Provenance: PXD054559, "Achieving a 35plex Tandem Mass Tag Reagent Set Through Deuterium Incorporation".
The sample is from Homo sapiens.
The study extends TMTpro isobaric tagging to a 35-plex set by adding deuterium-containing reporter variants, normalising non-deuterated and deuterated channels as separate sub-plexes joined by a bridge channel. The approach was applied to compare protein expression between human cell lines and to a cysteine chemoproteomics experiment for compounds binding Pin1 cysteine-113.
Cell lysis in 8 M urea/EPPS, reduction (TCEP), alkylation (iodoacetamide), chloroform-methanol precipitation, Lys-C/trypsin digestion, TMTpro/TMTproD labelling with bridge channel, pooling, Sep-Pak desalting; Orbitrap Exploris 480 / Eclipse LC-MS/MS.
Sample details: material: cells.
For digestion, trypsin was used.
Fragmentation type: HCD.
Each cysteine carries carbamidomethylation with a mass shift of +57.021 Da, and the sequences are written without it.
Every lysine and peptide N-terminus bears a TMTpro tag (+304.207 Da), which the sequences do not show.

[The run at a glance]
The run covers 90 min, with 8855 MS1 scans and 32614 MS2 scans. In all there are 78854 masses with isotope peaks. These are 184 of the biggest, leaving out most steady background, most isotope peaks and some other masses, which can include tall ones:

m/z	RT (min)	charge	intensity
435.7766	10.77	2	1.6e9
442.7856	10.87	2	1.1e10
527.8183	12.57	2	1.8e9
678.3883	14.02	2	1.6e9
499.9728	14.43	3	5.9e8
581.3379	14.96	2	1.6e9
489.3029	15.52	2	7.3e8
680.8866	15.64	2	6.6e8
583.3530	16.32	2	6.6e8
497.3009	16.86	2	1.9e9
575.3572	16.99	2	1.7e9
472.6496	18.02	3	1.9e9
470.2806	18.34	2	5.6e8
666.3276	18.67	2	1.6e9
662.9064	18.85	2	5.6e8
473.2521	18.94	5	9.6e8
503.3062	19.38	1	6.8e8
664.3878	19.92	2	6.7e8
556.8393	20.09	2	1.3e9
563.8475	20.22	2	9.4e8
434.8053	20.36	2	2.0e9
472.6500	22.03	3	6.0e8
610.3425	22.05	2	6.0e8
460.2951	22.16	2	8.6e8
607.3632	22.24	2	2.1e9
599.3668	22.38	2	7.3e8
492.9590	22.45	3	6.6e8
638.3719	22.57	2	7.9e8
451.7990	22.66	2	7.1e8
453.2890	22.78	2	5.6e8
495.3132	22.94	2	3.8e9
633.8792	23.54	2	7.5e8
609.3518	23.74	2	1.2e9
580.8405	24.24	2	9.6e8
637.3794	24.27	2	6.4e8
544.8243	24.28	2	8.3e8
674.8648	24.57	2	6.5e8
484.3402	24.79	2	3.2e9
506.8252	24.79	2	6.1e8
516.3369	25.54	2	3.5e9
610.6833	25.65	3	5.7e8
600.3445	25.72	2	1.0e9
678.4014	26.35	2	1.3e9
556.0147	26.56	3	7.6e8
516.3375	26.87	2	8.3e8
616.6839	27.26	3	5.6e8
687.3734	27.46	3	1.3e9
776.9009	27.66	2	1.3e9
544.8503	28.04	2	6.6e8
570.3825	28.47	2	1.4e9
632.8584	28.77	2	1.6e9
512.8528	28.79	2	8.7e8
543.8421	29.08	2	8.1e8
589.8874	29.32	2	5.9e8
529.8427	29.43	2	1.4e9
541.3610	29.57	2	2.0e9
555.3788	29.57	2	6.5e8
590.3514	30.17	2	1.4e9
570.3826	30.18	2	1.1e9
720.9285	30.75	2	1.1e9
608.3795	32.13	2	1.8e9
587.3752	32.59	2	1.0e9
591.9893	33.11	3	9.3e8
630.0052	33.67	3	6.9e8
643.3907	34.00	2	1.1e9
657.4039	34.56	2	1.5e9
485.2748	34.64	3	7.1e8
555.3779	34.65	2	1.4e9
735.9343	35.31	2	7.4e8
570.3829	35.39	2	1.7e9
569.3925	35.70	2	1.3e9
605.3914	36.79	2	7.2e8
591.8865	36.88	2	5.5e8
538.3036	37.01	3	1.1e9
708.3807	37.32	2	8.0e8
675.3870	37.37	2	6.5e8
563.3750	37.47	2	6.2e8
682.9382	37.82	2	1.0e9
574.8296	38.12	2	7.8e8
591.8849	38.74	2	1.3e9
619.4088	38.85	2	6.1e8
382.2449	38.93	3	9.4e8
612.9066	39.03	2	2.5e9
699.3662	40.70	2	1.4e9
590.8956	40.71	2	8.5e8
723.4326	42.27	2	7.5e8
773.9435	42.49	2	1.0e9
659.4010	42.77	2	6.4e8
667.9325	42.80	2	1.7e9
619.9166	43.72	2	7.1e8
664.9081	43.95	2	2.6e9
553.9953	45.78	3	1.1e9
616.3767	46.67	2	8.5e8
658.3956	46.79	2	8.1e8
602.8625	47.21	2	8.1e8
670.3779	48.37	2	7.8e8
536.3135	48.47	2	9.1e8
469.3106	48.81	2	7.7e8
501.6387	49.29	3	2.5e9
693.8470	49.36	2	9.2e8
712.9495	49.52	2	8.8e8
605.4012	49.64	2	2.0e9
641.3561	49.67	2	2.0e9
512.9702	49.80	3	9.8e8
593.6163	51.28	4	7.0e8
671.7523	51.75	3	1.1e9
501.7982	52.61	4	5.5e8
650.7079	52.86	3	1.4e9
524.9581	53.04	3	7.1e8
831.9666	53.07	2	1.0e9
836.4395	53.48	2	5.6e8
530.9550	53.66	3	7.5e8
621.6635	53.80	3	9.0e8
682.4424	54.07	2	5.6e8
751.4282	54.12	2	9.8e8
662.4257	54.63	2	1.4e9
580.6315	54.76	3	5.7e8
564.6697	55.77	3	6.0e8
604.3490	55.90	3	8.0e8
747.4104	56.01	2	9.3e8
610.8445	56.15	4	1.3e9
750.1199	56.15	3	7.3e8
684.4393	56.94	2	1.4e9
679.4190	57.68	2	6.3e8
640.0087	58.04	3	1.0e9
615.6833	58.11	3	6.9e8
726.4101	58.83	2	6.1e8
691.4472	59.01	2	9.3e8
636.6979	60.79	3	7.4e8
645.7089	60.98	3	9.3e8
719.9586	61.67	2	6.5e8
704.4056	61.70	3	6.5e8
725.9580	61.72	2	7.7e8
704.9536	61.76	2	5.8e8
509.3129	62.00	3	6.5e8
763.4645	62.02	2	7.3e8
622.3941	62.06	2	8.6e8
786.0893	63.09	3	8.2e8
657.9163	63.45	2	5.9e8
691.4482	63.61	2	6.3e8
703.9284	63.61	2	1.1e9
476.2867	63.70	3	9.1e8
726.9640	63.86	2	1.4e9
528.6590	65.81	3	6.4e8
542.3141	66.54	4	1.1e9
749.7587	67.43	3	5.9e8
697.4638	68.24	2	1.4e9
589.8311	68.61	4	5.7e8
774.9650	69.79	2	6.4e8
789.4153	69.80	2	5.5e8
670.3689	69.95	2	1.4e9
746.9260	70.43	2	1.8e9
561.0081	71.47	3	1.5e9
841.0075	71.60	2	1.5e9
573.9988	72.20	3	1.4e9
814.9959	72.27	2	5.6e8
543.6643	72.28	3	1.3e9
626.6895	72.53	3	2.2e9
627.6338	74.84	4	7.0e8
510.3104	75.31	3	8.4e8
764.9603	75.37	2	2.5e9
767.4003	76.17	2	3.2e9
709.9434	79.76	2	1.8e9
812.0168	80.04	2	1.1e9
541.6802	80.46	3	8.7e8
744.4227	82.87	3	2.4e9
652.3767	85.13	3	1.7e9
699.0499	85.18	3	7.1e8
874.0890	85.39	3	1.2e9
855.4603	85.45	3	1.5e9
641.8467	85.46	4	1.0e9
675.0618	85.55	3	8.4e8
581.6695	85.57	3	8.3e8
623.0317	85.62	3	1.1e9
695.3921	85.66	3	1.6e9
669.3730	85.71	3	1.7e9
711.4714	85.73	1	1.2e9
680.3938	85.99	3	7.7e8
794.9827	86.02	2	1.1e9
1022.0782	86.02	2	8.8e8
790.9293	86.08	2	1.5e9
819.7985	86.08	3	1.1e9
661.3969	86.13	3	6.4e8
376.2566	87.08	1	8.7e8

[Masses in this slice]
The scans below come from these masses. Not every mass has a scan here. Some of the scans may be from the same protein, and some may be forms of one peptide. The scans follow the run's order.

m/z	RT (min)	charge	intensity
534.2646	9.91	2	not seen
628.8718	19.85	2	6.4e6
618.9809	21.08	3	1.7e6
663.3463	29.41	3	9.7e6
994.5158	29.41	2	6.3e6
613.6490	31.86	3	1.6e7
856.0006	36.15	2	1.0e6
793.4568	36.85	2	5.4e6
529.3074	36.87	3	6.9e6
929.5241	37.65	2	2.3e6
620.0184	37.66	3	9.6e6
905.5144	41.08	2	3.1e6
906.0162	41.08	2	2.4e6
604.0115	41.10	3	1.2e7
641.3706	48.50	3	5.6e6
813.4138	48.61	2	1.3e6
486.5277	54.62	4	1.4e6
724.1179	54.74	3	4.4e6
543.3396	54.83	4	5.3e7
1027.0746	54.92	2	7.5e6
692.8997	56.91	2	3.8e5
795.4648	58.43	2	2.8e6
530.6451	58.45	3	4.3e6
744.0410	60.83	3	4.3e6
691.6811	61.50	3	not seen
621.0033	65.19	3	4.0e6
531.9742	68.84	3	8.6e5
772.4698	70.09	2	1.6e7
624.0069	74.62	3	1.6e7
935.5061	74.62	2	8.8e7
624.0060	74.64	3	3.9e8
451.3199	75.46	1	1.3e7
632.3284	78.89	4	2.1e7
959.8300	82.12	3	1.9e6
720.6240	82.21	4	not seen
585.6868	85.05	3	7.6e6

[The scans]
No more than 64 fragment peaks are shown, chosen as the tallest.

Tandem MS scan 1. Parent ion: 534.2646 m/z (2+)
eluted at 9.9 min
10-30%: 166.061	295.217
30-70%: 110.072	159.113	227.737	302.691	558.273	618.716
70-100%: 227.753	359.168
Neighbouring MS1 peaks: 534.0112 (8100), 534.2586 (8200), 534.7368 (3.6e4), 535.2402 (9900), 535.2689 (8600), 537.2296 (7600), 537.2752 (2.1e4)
Marked peaks: none made
Rank 1: none found

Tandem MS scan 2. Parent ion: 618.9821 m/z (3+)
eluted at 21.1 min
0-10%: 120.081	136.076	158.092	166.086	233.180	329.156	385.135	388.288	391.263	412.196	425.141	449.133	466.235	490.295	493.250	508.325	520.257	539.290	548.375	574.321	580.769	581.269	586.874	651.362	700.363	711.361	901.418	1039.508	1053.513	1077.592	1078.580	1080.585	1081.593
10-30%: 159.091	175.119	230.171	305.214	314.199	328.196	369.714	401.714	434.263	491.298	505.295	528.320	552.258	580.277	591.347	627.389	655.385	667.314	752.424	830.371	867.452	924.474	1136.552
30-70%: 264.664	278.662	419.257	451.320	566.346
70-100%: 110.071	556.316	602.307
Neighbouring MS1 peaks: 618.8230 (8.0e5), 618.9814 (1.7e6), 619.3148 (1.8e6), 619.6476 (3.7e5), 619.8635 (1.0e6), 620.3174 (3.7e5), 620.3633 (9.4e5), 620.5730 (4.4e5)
Marked peaks:
- Imm-H, 110.071
- Imm-W, 159.091
- b2++, 278.662
- cleaved tag, 305.214
- b3++, 328.196
- a1, 391.263
- b4++, 401.714
- b1, 419.257
- M(+15.99)EGD internal, 449.133
- y1, 451.320
- b5++, 466.235
- a2, 528.320
- b2-NH3, 539.290
- b7++, 552.258
- b2, 556.316
- y2, 566.346
- a3, 627.389
- b3, 655.385
- y3, 752.424
- y4, 867.452
- y5, 924.474
- b7-CH4SO, 1039.508
- y6, 1053.513
- y7-CH4SO, 1136.552
Rank 1: NHVM(+15.99)EGDWDK (confidence 99%)

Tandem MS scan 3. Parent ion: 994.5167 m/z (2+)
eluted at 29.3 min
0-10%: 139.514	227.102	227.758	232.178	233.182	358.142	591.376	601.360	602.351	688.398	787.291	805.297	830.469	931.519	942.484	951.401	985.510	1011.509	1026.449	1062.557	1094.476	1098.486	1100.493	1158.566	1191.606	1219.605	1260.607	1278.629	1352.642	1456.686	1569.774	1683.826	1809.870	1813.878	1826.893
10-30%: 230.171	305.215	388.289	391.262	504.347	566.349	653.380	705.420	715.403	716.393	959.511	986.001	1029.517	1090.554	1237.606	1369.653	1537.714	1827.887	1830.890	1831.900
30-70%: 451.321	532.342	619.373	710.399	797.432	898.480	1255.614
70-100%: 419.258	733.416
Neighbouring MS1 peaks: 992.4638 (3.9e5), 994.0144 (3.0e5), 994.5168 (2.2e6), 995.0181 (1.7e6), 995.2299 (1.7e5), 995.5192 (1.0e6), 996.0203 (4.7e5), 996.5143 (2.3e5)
Marked peaks:
- PE internal, 227.102
- cleaved tag, 305.215
- PEM internal, 358.142
- a1, 391.262
- b1, 419.258
- y1, 451.321
- a2, 504.347
- b2, 532.342
- y2, 566.349
- a3, 591.376
- b3-H2O, 601.360
- b3-NH3, 602.351
- b3, 619.373
- y3, 653.380
- a4, 705.420
- y4, 710.399
- b4-H2O, 715.403
- b4-NH3, 716.393
- b4, 733.416
- y5, 797.432
- b5, 830.469
- y6, 898.480
- a6, 931.519
- b6-NH3, 942.484
- b6, 959.511
- p-H2O++, 985.510
- p-NH3++, 986.001
- y7-H2O, 1011.509
- y7, 1029.517
- a7, 1062.557
- b7, 1090.554
- y8, 1158.566
- b8, 1191.606
- y9-H2O, 1237.606
- y9, 1255.614
- b9, 1278.629
- y10-NH3, 1352.642
- y10, 1369.653
- y11, 1456.686
- b12, 1537.714
- y12, 1569.774
Rank 1: NLSNPEMTSGSDK (confidence 99%)

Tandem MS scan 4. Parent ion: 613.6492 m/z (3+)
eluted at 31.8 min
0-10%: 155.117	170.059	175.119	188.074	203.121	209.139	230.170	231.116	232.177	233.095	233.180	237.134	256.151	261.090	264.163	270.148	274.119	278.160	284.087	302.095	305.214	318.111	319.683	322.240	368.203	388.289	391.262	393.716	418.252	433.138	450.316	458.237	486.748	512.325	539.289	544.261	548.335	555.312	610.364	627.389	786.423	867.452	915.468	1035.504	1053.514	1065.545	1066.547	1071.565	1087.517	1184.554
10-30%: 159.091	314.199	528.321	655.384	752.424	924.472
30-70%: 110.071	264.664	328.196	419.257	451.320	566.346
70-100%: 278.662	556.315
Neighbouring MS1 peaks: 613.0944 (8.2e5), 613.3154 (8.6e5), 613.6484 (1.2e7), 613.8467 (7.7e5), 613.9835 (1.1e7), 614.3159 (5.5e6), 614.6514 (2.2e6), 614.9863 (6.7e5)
Against scan 2, the neutral mass is about 16.00 Da lighter. The peaks in common include scan 2's b3, b3++, y1, y2, y3, y4, y5 and y6. Shifted by that mass, divided by the ion's charge: that scan's b4++ to 393.716, b5++ to 458.237, b7++ to 544.261.
Marked peaks:
- Imm-H, 110.071
- Imm-W, 159.091
- VM-CO internal, 203.121
- HV-CO internal, 209.139
- VM internal, 231.116
- ME-CO internal, 233.095
- HV internal, 237.134
- ME internal, 261.090
- b2-NH3++, 270.148
- b2++, 278.662
- cleaved tag, 305.214
- MEG internal, 318.111
- b3-NH3++, 319.683
- b3++, 328.196
- y3-NH3++, 368.203
- a1, 391.262
- b4++, 393.716
- b1, 419.257
- MEGD internal, 433.138
- y1, 451.320
- b5++, 458.237
- b6++, 486.748
- a2, 528.321
- b2-NH3, 539.289
- b7++, 544.261
- y2-H2O, 548.335
- b2, 556.315
- y2, 566.346
- a3, 627.389
- b3, 655.384
- y3, 752.424
- b4, 786.423
- y4, 867.452
- b5, 915.468
- y5, 924.472
- y6-H2O, 1035.504
- y6, 1053.514
- b7, 1087.517
- y7, 1184.554
Rank 1: NHVMEGDWDK (confidence 99%)

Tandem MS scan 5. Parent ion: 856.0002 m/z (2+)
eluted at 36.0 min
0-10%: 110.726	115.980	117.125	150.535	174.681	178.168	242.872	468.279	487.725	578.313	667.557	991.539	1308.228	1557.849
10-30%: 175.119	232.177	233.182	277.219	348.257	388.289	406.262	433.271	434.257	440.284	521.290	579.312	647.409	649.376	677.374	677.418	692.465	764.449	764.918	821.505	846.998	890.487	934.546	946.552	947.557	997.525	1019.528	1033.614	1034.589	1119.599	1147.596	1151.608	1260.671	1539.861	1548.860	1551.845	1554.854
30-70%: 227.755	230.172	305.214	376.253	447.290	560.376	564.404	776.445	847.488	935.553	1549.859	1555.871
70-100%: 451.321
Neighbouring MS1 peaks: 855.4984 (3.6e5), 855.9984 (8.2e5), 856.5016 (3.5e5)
Marked peaks:
- cleaved tag, 305.214
- a1, 348.257
- b1, 376.253
- b2, 447.290
- y1, 451.321
- y5++, 468.279
- b3, 560.376
- y2, 564.404
- b4, 647.409
- y3, 692.465
- b5, 776.445
- y4, 821.505
- p-H2O++, 846.998
- p-NH3++, 847.488
- b6, 890.487
- y5, 935.553
- a7, 991.539
- b7, 1019.528
- a8, 1119.599
- b8, 1147.596
- y7, 1151.608
- b9, 1260.671
Rank 1: AALSENEQLK (confidence 99%)
Another precursor seems to contribute: ESGVVAVSPEK, charge 2, m/z 855.50; its peaks: b2 521.290, b3 578.313, y3 677.418, y4 764.449, b7 946.552

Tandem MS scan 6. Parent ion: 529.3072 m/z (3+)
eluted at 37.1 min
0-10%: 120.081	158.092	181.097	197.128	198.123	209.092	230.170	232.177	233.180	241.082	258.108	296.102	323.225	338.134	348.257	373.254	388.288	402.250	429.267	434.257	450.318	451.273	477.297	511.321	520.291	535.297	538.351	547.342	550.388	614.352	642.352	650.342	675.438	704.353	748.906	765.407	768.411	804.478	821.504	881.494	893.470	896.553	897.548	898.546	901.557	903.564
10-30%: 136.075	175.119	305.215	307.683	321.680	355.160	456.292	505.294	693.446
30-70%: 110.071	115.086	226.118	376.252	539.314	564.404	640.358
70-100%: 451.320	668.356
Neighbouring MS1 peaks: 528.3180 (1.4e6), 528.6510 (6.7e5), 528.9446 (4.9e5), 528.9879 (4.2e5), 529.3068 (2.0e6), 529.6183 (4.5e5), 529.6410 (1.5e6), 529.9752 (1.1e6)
Marked peaks:
- Imm-Y, 136.075
- PQ-CO internal, 198.123
- PQ internal, 226.118
- QE internal, 258.108
- cleaved tag, 305.215
- a1, 348.257
- EPQ internal, 355.160
- b1, 376.252
- y4-H2O++, 402.250
- y5-NH3++, 451.273
- y1, 451.320
- a2, 511.321
- b2, 539.314
- y2, 564.404
- a3, 640.358
- b3-H2O, 650.342
- b3, 668.356
- y3-H2O, 675.438
- y3, 693.446
- b4, 765.407
- y4-NH3, 804.478
- y4, 821.504
- b5, 893.470
Rank 1: AYEPQELK (confidence 99%)

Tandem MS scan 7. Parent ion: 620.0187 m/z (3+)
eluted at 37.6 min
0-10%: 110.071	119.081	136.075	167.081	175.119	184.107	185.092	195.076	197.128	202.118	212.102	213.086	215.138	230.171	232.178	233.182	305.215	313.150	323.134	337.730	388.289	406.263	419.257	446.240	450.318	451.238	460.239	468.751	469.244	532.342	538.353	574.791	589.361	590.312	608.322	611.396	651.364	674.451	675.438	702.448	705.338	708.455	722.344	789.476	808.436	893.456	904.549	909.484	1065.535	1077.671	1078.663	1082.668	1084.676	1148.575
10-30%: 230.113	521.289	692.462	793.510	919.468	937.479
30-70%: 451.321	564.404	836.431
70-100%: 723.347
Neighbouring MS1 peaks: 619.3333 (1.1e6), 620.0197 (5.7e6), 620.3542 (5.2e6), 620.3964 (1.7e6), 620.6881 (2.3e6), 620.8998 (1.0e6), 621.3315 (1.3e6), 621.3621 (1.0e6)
Marked peaks:
- LT-H2O internal, 197.128
- TQ-CO internal, 202.118
- TQ-H2O internal, 212.102
- LT internal, 215.138
- TQ internal, 230.113
- cleaved tag, 305.215
- b1, 406.263
- y1, 451.321
- b2, 521.289
- y2, 564.404
- b3-H2O, 590.312
- b3, 608.322
- y3-H2O, 674.451
- y3-NH3, 675.438
- y3, 692.462
- b4-H2O, 705.338
- b4, 723.347
- y4, 793.510
- a5, 808.436
- b5, 836.431
- y5-NH3, 904.549
- a6, 909.484
- b6-H2O, 919.468
- b6, 937.479
- b7, 1065.535
- b8-H2O, 1148.575
Rank 1: TDSDLTQTQLK (confidence 99%)

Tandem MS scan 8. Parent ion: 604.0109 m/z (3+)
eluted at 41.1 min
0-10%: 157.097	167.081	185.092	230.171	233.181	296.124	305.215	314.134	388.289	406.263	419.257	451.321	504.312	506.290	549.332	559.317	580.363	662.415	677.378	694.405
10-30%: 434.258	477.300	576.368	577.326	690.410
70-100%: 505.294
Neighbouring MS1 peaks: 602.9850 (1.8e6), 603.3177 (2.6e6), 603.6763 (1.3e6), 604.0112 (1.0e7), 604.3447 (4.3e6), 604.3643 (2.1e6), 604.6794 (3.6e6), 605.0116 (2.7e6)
Marked peaks:
- cleaved tag, 305.215
- b1, 419.257
- y1, 451.321
- b2, 506.290
- a3, 549.332
- b3-H2O, 559.317
- b3, 577.326
- y2, 580.363
- a4, 662.415
- y3-NH3, 677.378
- b4, 690.410
- y3, 694.405
Rank 1: NSAIPSELNEK (confidence 99%)

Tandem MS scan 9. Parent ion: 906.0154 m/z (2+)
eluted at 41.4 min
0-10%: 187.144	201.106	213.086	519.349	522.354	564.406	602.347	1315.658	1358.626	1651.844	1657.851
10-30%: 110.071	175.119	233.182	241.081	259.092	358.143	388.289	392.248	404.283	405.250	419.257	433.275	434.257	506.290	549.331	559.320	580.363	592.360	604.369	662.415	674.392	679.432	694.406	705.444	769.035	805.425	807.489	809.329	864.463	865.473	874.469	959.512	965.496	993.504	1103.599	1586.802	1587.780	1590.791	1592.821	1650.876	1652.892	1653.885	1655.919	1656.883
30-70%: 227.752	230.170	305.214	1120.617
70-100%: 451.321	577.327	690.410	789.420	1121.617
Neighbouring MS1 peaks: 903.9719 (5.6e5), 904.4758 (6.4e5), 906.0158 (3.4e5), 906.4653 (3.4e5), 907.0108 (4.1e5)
Marked peaks:
- cleaved tag, 305.214
- b1, 419.257
- y1, 451.321
- b2, 506.290
- a3, 549.331
- b3-H2O, 559.320
- b3, 577.327
- y2, 580.363
- a4, 662.415
- b4, 690.410
- y3, 694.406
- y4, 807.489
- y7-NH3, 1103.599
- y7, 1120.617
- y7 iso1, 1121.617
Rank 1: NSAIPSELNEK isolated at M+1 (confidence 99%)

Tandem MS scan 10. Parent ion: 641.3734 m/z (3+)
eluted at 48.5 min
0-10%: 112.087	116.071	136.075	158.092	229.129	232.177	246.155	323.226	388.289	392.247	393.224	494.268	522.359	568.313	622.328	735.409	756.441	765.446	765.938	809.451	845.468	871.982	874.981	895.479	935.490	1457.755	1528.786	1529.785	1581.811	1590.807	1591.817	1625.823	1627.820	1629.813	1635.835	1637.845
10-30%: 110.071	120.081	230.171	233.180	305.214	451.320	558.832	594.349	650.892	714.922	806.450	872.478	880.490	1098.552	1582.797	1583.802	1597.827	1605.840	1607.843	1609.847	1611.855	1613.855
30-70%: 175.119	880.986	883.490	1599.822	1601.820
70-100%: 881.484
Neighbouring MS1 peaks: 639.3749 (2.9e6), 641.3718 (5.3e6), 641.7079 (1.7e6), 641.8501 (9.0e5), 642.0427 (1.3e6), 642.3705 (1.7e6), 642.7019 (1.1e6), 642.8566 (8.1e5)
Marked peaks:
- Imm-R-NH3, 112.087
- Imm-F, 120.081
- Imm-Y, 136.075
- y1-NH3, 158.092
- y1, 175.119
- y2-NH3, 229.129
- y2, 246.155
- cleaved tag, 305.214
- b1, 392.247
- y3, 393.224
- y4, 494.268
- b4++, 558.832
- b5++, 594.349
- y5, 622.328
- b6++, 650.892
- b7++, 714.922
- y6, 735.409
- b8-H2O++, 756.441
- b8++, 765.446
- y10++, 765.938
- y7, 806.450
- y8, 935.490
- y9, 1098.552
Rank 1: SKYEALQTFAR (confidence 99%)

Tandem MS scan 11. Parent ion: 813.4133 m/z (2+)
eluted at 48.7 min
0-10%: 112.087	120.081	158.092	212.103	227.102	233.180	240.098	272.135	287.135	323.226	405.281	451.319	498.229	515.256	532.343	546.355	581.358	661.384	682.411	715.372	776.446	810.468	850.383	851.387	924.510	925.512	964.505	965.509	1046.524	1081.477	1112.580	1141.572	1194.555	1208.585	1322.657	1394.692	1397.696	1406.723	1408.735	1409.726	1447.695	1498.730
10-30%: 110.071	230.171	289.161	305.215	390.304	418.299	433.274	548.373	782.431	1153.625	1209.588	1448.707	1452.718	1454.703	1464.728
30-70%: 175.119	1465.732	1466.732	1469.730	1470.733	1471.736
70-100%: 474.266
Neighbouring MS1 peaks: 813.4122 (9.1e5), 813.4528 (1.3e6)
Marked peaks:
- Imm-R-NH3, 112.087
- Imm-F, 120.081
- y1-NH3, 158.092
- y1, 175.119
- y2-NH3, 272.135
- y2, 289.161
- cleaved tag, 305.215
- a1, 405.281
- b1, 433.274
- y4-NH3, 498.229
- y4, 515.256
- b2, 546.355
- b4, 776.446
- y7, 850.383
- b6, 964.505
- b6 iso1, 965.509
Rank 1: QLTEMGFPENR (confidence 99%)
Another precursor seems to contribute: LYTQNIDGLER, charge 2, m/z 813.44; its peaks: y4 474.266, b2 581.358, b3 682.411, b4 810.468, b5 924.510, y10 1208.585

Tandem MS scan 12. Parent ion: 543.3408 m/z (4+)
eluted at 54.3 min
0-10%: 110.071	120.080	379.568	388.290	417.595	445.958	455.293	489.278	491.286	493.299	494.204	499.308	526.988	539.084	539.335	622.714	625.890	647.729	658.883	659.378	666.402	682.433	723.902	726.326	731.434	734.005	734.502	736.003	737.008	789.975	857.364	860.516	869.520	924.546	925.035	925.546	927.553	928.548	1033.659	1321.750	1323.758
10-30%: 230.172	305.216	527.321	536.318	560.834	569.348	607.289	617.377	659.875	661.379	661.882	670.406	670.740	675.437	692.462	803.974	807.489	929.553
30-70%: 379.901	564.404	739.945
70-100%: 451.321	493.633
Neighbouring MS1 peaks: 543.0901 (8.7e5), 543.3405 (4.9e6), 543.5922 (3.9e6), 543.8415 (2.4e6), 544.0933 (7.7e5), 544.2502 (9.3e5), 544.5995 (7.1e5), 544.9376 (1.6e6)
Marked peaks:
- cleaved tag, 305.216
- b4+++, 379.901
- b5+++, 417.595
- y1, 451.321
- b6+++, 455.293
- b7+++, 493.633
- b8+++, 536.318
- p-NH3++++, 539.084
- p-NH3++++ iso1, 539.335
- b4-NH3++, 560.834
- y2, 564.404
- b4++, 569.348
- b5-NH3++, 617.377
- b5++, 625.890
- y3-NH3, 675.437
- b6++, 682.433
- y3, 692.462
- b7-NH3++, 731.434
- b7++, 739.945
- b8++, 803.974
- y4, 807.489
- b9++, 860.516
- y6, 1033.659
Rank 1: RKEDLLDQLK (confidence 98%)

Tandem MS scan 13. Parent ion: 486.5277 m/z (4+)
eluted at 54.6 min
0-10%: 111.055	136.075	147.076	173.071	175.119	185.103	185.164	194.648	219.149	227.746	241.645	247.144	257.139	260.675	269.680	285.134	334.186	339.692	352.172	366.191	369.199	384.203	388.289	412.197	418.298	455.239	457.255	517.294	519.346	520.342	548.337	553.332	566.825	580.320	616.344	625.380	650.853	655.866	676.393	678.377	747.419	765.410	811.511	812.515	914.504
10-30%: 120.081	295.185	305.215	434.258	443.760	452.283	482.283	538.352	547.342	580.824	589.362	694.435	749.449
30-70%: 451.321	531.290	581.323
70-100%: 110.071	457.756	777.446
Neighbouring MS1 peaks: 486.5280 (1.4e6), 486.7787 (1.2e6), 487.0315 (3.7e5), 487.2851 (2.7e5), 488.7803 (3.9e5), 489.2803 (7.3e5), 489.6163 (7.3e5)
Marked peaks:
- Imm-H, 110.071
- Imm-F, 120.081
- FV-CO internal, 219.149
- FV internal, 247.144
- HF-CO internal, 257.139
- y2-H2O++, 260.675
- y2++, 269.680
- HF internal, 285.134
- cleaved tag, 305.215
- PVH internal, 334.186
- VHF internal, 384.203
- y1, 451.321
- b1, 452.283
- HFVA internal, 455.239
- b5++, 457.756
- y2-H2O, 520.342
- b6++, 531.290
- y2, 538.352
- a2, 553.332
- PVHFV internal, 580.320
- b7++, 580.824
- b2, 581.323
- b8++, 616.344
- y3, 625.380
- b9-H2O++, 650.853
- b3, 678.377
- a4, 749.449
- b4, 777.446
- b5, 914.504
Rank 1: FEPVHFVASSSK (confidence 99%)

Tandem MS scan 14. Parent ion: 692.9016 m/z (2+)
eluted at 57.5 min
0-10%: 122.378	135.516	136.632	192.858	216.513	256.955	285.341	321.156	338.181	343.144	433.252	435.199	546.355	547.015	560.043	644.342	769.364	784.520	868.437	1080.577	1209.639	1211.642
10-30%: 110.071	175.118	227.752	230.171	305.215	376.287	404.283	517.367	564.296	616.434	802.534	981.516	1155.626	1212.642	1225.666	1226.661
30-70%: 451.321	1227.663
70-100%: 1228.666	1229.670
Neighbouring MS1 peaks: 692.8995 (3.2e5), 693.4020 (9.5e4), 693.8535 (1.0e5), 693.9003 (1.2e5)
Marked peaks:
- y1, 175.118
- cleaved tag, 305.215
- y2-NH3, 321.156
- y2, 338.181
- a1, 376.287
- b1, 404.283
- y3-NH3, 435.199
- b2, 517.367
- b3, 616.434
- y6, 769.364
- b5-H2O, 784.520
- b5, 802.534
- y7, 868.437
- y8, 981.516
Rank 1: VIVVSMNYR (confidence 99%)

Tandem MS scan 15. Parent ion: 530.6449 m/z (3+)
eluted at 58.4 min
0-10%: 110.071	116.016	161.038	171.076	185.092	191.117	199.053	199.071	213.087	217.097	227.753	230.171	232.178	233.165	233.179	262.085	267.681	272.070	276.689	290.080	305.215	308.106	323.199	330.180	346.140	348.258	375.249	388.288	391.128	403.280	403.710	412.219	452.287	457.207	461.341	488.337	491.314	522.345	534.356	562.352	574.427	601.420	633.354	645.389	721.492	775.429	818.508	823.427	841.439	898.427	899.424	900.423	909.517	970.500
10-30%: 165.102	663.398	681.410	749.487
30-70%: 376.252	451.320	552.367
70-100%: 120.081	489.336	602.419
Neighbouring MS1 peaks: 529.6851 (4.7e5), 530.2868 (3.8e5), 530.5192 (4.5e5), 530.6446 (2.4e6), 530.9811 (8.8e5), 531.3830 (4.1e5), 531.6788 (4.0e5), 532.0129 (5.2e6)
Marked peaks:
- Imm-F, 120.081
- CE-CO internal, 262.085
- y2-H2O++, 267.681
- CE-H2O internal, 272.070
- y2++, 276.689
- CE internal, 290.080
- cleaved tag, 305.215
- FC internal, 308.106
- a1, 348.258
- b1, 376.252
- CET internal, 391.128
- y4-H2O++, 412.219
- y1, 451.320
- a2, 461.341
- b2, 489.336
- y2-H2O, 534.356
- y2, 552.367
- a3, 574.427
- b3, 602.419
- y3-H2O, 663.398
- y3, 681.410
- a4, 721.492
- b4, 749.487
- y4-H2O, 823.427
- y4, 841.439
- b5, 909.517
- y5-H2O, 970.500
Rank 1: AIIFCETK (confidence 99%)

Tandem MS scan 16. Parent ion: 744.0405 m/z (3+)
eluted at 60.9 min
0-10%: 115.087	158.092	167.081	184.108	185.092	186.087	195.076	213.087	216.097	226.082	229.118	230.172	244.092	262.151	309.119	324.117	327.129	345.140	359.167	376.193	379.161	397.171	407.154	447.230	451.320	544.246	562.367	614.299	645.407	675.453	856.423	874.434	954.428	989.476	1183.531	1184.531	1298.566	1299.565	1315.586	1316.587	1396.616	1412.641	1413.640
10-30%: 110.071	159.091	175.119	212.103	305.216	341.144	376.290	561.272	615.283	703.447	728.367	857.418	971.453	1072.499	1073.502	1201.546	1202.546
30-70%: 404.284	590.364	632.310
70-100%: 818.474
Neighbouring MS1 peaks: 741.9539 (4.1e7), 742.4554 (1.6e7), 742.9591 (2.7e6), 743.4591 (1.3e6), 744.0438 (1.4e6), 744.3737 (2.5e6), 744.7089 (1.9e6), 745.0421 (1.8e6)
Marked peaks: none made
Rank 1: not identified

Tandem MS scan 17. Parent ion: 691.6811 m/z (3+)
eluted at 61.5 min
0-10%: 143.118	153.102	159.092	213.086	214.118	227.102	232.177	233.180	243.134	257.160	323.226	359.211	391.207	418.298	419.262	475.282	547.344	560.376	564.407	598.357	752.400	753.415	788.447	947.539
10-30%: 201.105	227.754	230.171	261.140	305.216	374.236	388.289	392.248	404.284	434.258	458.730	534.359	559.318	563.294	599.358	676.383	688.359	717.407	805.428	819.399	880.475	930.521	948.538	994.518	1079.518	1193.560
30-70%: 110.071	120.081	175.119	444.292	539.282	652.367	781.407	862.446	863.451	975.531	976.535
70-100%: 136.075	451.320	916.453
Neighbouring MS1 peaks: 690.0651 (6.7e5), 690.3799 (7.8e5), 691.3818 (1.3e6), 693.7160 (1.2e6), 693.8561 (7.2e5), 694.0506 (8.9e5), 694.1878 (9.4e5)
Marked peaks:
- Imm-Y, 136.075
- y1, 175.119
- VN internal, 214.118
- LE internal, 243.134
- y2-NH3, 257.160
- cleaved tag, 305.216
- b1, 392.248
- y4, 444.292
- y8++, 458.730
- b2-CH4SO, 475.282
- b2, 539.282
- y5, 559.318
- b3, 652.367
- y6, 688.359
- b4-CH4SO, 717.407
- a4, 753.415
- b4, 781.407
- y7, 819.399
- b5, 880.475
- y8, 916.453
- b6-CH4SO, 930.521
- b6, 994.518
- y9, 1079.518
- y10, 1193.560
Rank 1: SM(+15.99)LEVNYPMEN(+0.98)GIVR (confidence 99%)

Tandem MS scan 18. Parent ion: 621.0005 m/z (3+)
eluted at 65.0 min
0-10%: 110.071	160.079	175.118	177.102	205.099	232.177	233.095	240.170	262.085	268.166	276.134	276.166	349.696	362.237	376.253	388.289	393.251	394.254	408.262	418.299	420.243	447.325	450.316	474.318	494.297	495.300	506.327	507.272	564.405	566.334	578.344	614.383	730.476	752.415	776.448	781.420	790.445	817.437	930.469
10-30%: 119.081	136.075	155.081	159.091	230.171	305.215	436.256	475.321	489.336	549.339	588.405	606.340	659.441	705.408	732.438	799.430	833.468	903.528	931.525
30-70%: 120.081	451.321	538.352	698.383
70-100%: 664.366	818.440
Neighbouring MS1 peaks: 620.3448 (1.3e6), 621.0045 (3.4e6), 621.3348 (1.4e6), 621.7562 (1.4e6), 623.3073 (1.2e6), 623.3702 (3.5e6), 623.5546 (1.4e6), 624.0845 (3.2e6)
Marked peaks:
- PG internal, 155.081
- MT-CO internal, 205.099
- MT internal, 233.095
- TC internal, 262.085
- PGL internal, 268.166
- cleaved tag, 305.215
- y3++, 349.696
- a1, 408.262
- b1, 436.256
- y1, 451.321
- y2, 538.352
- b2, 549.339
- b3, 664.366
- y3, 698.383
- y4-H2O, 781.420
- a5, 790.445
- y4, 799.430
- b5, 818.440
- a6, 903.528
- y5, 930.469
- b6, 931.525
Rank 1: MLDPGLMTCSK (confidence 99%)

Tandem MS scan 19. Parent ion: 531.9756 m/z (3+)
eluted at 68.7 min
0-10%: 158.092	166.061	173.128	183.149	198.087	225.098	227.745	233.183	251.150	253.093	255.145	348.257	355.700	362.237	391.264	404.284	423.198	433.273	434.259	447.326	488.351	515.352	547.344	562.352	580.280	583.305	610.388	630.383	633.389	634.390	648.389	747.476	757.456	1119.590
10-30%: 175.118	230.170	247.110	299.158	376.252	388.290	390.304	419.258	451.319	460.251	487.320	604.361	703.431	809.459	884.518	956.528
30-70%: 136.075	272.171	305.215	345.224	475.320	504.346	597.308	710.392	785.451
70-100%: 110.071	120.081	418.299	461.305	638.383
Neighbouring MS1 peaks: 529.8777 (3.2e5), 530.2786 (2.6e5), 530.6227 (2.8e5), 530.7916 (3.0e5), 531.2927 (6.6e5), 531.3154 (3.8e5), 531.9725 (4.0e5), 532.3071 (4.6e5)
Marked peaks:
- Imm-H, 110.071
- Imm-F, 120.081
- Imm-Y, 136.075
- y1-NH3, 158.092
- y1, 175.118
- HD-CO internal, 225.098
- LH internal, 251.150
- HD internal, 253.093
- y5++, 299.158
- cleaved tag, 305.215
- y3, 345.224
- a1, 348.257
- y6++, 355.700
- b1, 376.252
- LHDG internal, 423.198
- a2, 447.326
- y4, 460.251
- b2, 475.320
- y5-NH3, 580.280
- y5, 597.308
- a3, 610.388
- b3, 638.383
- y6, 710.392
- a4, 757.456
- b4, 785.451
- y7, 809.459
- b5, 884.518
- y8, 956.528
- y9, 1119.590
Rank 1: AVYFVLHDGLR (confidence 99%)

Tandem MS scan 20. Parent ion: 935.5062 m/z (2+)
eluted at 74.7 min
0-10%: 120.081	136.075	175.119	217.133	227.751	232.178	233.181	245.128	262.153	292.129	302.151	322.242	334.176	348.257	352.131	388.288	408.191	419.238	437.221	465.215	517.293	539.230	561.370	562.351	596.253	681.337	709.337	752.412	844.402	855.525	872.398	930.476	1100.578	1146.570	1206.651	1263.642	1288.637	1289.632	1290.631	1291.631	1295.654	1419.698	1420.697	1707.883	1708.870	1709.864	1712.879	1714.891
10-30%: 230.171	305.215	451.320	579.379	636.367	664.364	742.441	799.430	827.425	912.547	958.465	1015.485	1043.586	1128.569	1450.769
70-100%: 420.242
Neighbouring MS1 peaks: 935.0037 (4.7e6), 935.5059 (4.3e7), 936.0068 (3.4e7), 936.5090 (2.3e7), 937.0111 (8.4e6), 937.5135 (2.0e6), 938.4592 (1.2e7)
Marked peaks:
- Imm-F, 120.081
- Imm-Y, 136.075
- PF-CO internal, 217.133
- PF internal, 245.128
- YQ internal, 292.129
- MGL internal, 302.151
- cleaved tag, 305.215
- GLY internal, 334.176
- YMG internal, 352.131
- PFY internal, 408.191
- b1, 420.242
- y1, 451.320
- YMGL internal, 465.215
- b2, 517.293
- PFYM internal, 539.230
- y2-H2O, 561.370
- y2-NH3, 562.351
- y2, 579.379
- PFYMG internal, 596.253
- a3, 636.367
- b3, 664.364
- PFYMGL internal, 709.337
- y3, 742.441
- a4, 799.430
- b4, 827.425
- y4, 855.525
- y5, 912.547
- a5, 930.476
- b5, 958.465
- b6, 1015.485
- y6, 1043.586
- a7, 1100.578
- b7, 1128.569
- y7, 1206.651
- a8, 1263.642
- b8, 1291.631
- b9, 1419.698
- b9 iso1, 1420.697
- y9, 1450.769
Rank 1: DPFYMGLYQK (confidence 99%)

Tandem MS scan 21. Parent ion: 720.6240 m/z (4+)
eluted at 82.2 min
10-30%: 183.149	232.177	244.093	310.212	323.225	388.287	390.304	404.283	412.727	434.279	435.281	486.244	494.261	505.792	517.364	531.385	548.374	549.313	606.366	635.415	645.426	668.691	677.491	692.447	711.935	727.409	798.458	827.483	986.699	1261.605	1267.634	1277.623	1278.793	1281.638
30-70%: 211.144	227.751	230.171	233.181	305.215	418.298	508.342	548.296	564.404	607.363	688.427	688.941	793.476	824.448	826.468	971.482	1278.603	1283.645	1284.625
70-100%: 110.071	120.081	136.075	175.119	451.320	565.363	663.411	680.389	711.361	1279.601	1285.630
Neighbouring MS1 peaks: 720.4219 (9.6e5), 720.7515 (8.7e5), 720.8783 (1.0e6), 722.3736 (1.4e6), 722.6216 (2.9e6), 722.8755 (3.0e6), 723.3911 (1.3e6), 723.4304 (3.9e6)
Marked peaks:
- Imm-Y, 136.075
- cleaved tag, 305.215
- y1, 451.320
- y2, 508.342
- b2, 548.296
- y3, 565.363
- y4, 680.389
- b3, 711.361
- y5, 793.476
- b4, 824.448
- b5, 971.482
Rank 1: QDYLM(+15.99)LATLDENEEVIDGGK isolated at M+2 (confidence 90%)

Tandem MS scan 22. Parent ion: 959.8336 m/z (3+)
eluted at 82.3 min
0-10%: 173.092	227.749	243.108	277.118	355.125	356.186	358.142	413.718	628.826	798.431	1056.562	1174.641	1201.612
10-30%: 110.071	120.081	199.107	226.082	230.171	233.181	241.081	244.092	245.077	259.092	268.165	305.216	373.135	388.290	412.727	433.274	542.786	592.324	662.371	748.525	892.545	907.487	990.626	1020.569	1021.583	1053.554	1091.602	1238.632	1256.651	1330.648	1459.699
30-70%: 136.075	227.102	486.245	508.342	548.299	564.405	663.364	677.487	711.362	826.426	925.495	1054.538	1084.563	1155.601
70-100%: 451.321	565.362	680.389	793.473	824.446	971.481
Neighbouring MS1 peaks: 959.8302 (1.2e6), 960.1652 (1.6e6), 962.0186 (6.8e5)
Marked peaks:
- Imm-Y, 136.075
- AT internal, 173.092
- EN-H2O internal, 226.082
- EE-H2O internal, 241.081
- EN internal, 244.092
- DE internal, 245.077
- EE internal, 259.092
- cleaved tag, 305.216
- ENE-H2O internal, 355.125
- ENE internal, 373.135
- b1, 433.274
- y1, 451.321
- y2, 508.342
- b2, 548.299
- y3, 565.362
- y4-NH3, 663.364
- y4, 680.389
- b3, 711.362
- y5, 793.473
- b4, 824.446
- y6, 892.545
- b5-CH4SO, 907.487
- b5, 971.481
- b6-CH4SO, 1020.569
- y7, 1021.583
- b6, 1084.563
- b7-CH4SO, 1091.602
- b7, 1155.601
- b8-H2O, 1238.632
- b8, 1256.651
Rank 1: QDYLM(+15.99)LATLDENEEVIDGGK (confidence 90%)

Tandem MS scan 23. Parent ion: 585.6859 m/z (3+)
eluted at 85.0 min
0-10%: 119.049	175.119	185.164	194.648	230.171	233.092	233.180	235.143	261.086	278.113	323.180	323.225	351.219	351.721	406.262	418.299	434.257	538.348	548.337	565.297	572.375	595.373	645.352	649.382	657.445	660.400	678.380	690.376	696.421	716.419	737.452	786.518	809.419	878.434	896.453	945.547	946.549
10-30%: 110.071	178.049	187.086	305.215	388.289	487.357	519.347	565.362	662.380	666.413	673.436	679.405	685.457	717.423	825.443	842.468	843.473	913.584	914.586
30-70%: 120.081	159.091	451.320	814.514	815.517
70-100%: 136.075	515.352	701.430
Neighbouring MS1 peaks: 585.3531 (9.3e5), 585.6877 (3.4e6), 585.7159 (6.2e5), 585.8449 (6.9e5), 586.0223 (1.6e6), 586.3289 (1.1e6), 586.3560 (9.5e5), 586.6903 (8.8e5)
Marked peaks:
- Imm-Y, 136.075
- Imm-W, 159.091
- YN internal, 278.113
- cleaved tag, 305.215
- y1, 451.320
- a2, 487.357
- b2, 515.352
- y2-NH3, 548.337
- y2, 565.362
- y3-NH3, 662.380
- a3, 673.436
- y3, 679.405
- b3, 701.430
- a4, 786.518
- b4, 814.514
- b4 iso1, 815.517
- y4-NH3, 825.443
- y4, 842.468
- b5, 913.584
Rank 1: PLWLVYNNK (confidence 99%)

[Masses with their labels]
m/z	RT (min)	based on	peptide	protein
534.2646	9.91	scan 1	unlabelled	-
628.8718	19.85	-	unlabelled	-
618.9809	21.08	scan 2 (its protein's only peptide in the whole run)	NHVM(+15.99)EGDWDK	WDR26 (rests on one peptide)
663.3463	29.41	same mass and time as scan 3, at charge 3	NLSNPEMTSGSDK	NKRF
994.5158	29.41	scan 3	NLSNPEMTSGSDK	NKRF
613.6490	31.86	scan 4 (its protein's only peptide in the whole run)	NHVMEGDWDK	WDR26 (rests on one peptide)
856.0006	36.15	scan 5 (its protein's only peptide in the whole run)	AALSENEQLK	ATF6 (rests on one peptide)
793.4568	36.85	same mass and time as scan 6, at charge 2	AYEPQELK	TBCD
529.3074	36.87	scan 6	AYEPQELK	TBCD
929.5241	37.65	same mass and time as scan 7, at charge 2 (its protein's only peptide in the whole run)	TDSDLTQTQLK	ANGEL2 (rests on one peptide)
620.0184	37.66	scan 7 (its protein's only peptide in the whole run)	TDSDLTQTQLK	ANGEL2 (rests on one peptide)
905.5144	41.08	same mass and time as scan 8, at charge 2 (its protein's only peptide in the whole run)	NSAIPSELNEK	OPTN (rests on one peptide)
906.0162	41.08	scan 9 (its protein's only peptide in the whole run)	NSAIPSELNEK isolated at M+1	OPTN (rests on one peptide)
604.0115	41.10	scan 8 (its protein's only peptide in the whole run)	NSAIPSELNEK	OPTN (rests on one peptide)
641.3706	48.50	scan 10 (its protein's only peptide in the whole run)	SKYEALQTFAR	MAFG (or a close relative) (rests on one peptide)
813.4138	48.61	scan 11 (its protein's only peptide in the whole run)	QLTEMGFPENR	UBAC1 (rests on one peptide)
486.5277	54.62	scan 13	FEPVHFVASSSK	NKRF
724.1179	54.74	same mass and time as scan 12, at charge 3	RKEDLLDQLK	NKRF
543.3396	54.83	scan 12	RKEDLLDQLK	NKRF
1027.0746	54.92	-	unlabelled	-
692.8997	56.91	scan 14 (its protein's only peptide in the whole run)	VIVVSMNYR	BCHE (rests on one peptide)
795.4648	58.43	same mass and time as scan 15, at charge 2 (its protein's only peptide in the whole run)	AIIFCETK	DDX50 (rests on one peptide)
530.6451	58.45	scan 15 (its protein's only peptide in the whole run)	AIIFCETK	DDX50 (rests on one peptide)
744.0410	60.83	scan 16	unlabelled	-
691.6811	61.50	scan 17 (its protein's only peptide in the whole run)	SM(+15.99)LEVNYPMEN(+0.98)GIVR	ACTR2 (rests on one peptide)
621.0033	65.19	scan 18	MLDPGLMTCSK	CEBPZ
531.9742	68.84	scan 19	AVYFVLHDGLR	NISCH
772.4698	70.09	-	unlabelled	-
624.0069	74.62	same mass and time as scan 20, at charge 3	DPFYMGLYQK	ME2
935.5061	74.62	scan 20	DPFYMGLYQK	ME2
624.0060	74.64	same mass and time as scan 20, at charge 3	DPFYMGLYQK	ME2
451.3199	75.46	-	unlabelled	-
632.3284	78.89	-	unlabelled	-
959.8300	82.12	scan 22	QDYLM(+15.99)LATLDENEEVIDGGK	CEBPZ
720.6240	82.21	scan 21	QDYLM(+15.99)LATLDENEEVIDGGK isolated at M+2	CEBPZ
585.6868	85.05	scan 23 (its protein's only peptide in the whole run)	PLWLVYNNK	PIK3CB (rests on one peptide)

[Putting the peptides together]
- Scans 3, 12 and 13: 3 peptides of NF-kappa-B-repressing factor (NKRF, O15226). These scans cover residues 57-68, 184-196 and 665-674 of its 690 residues.
- Scans 18, 21 and 22: 2 peptides of CCAAT/enhancer-binding protein zeta (CEBPZ, Q03701). These scans cover residues 53-72 and 552-562 of its 1054 residues.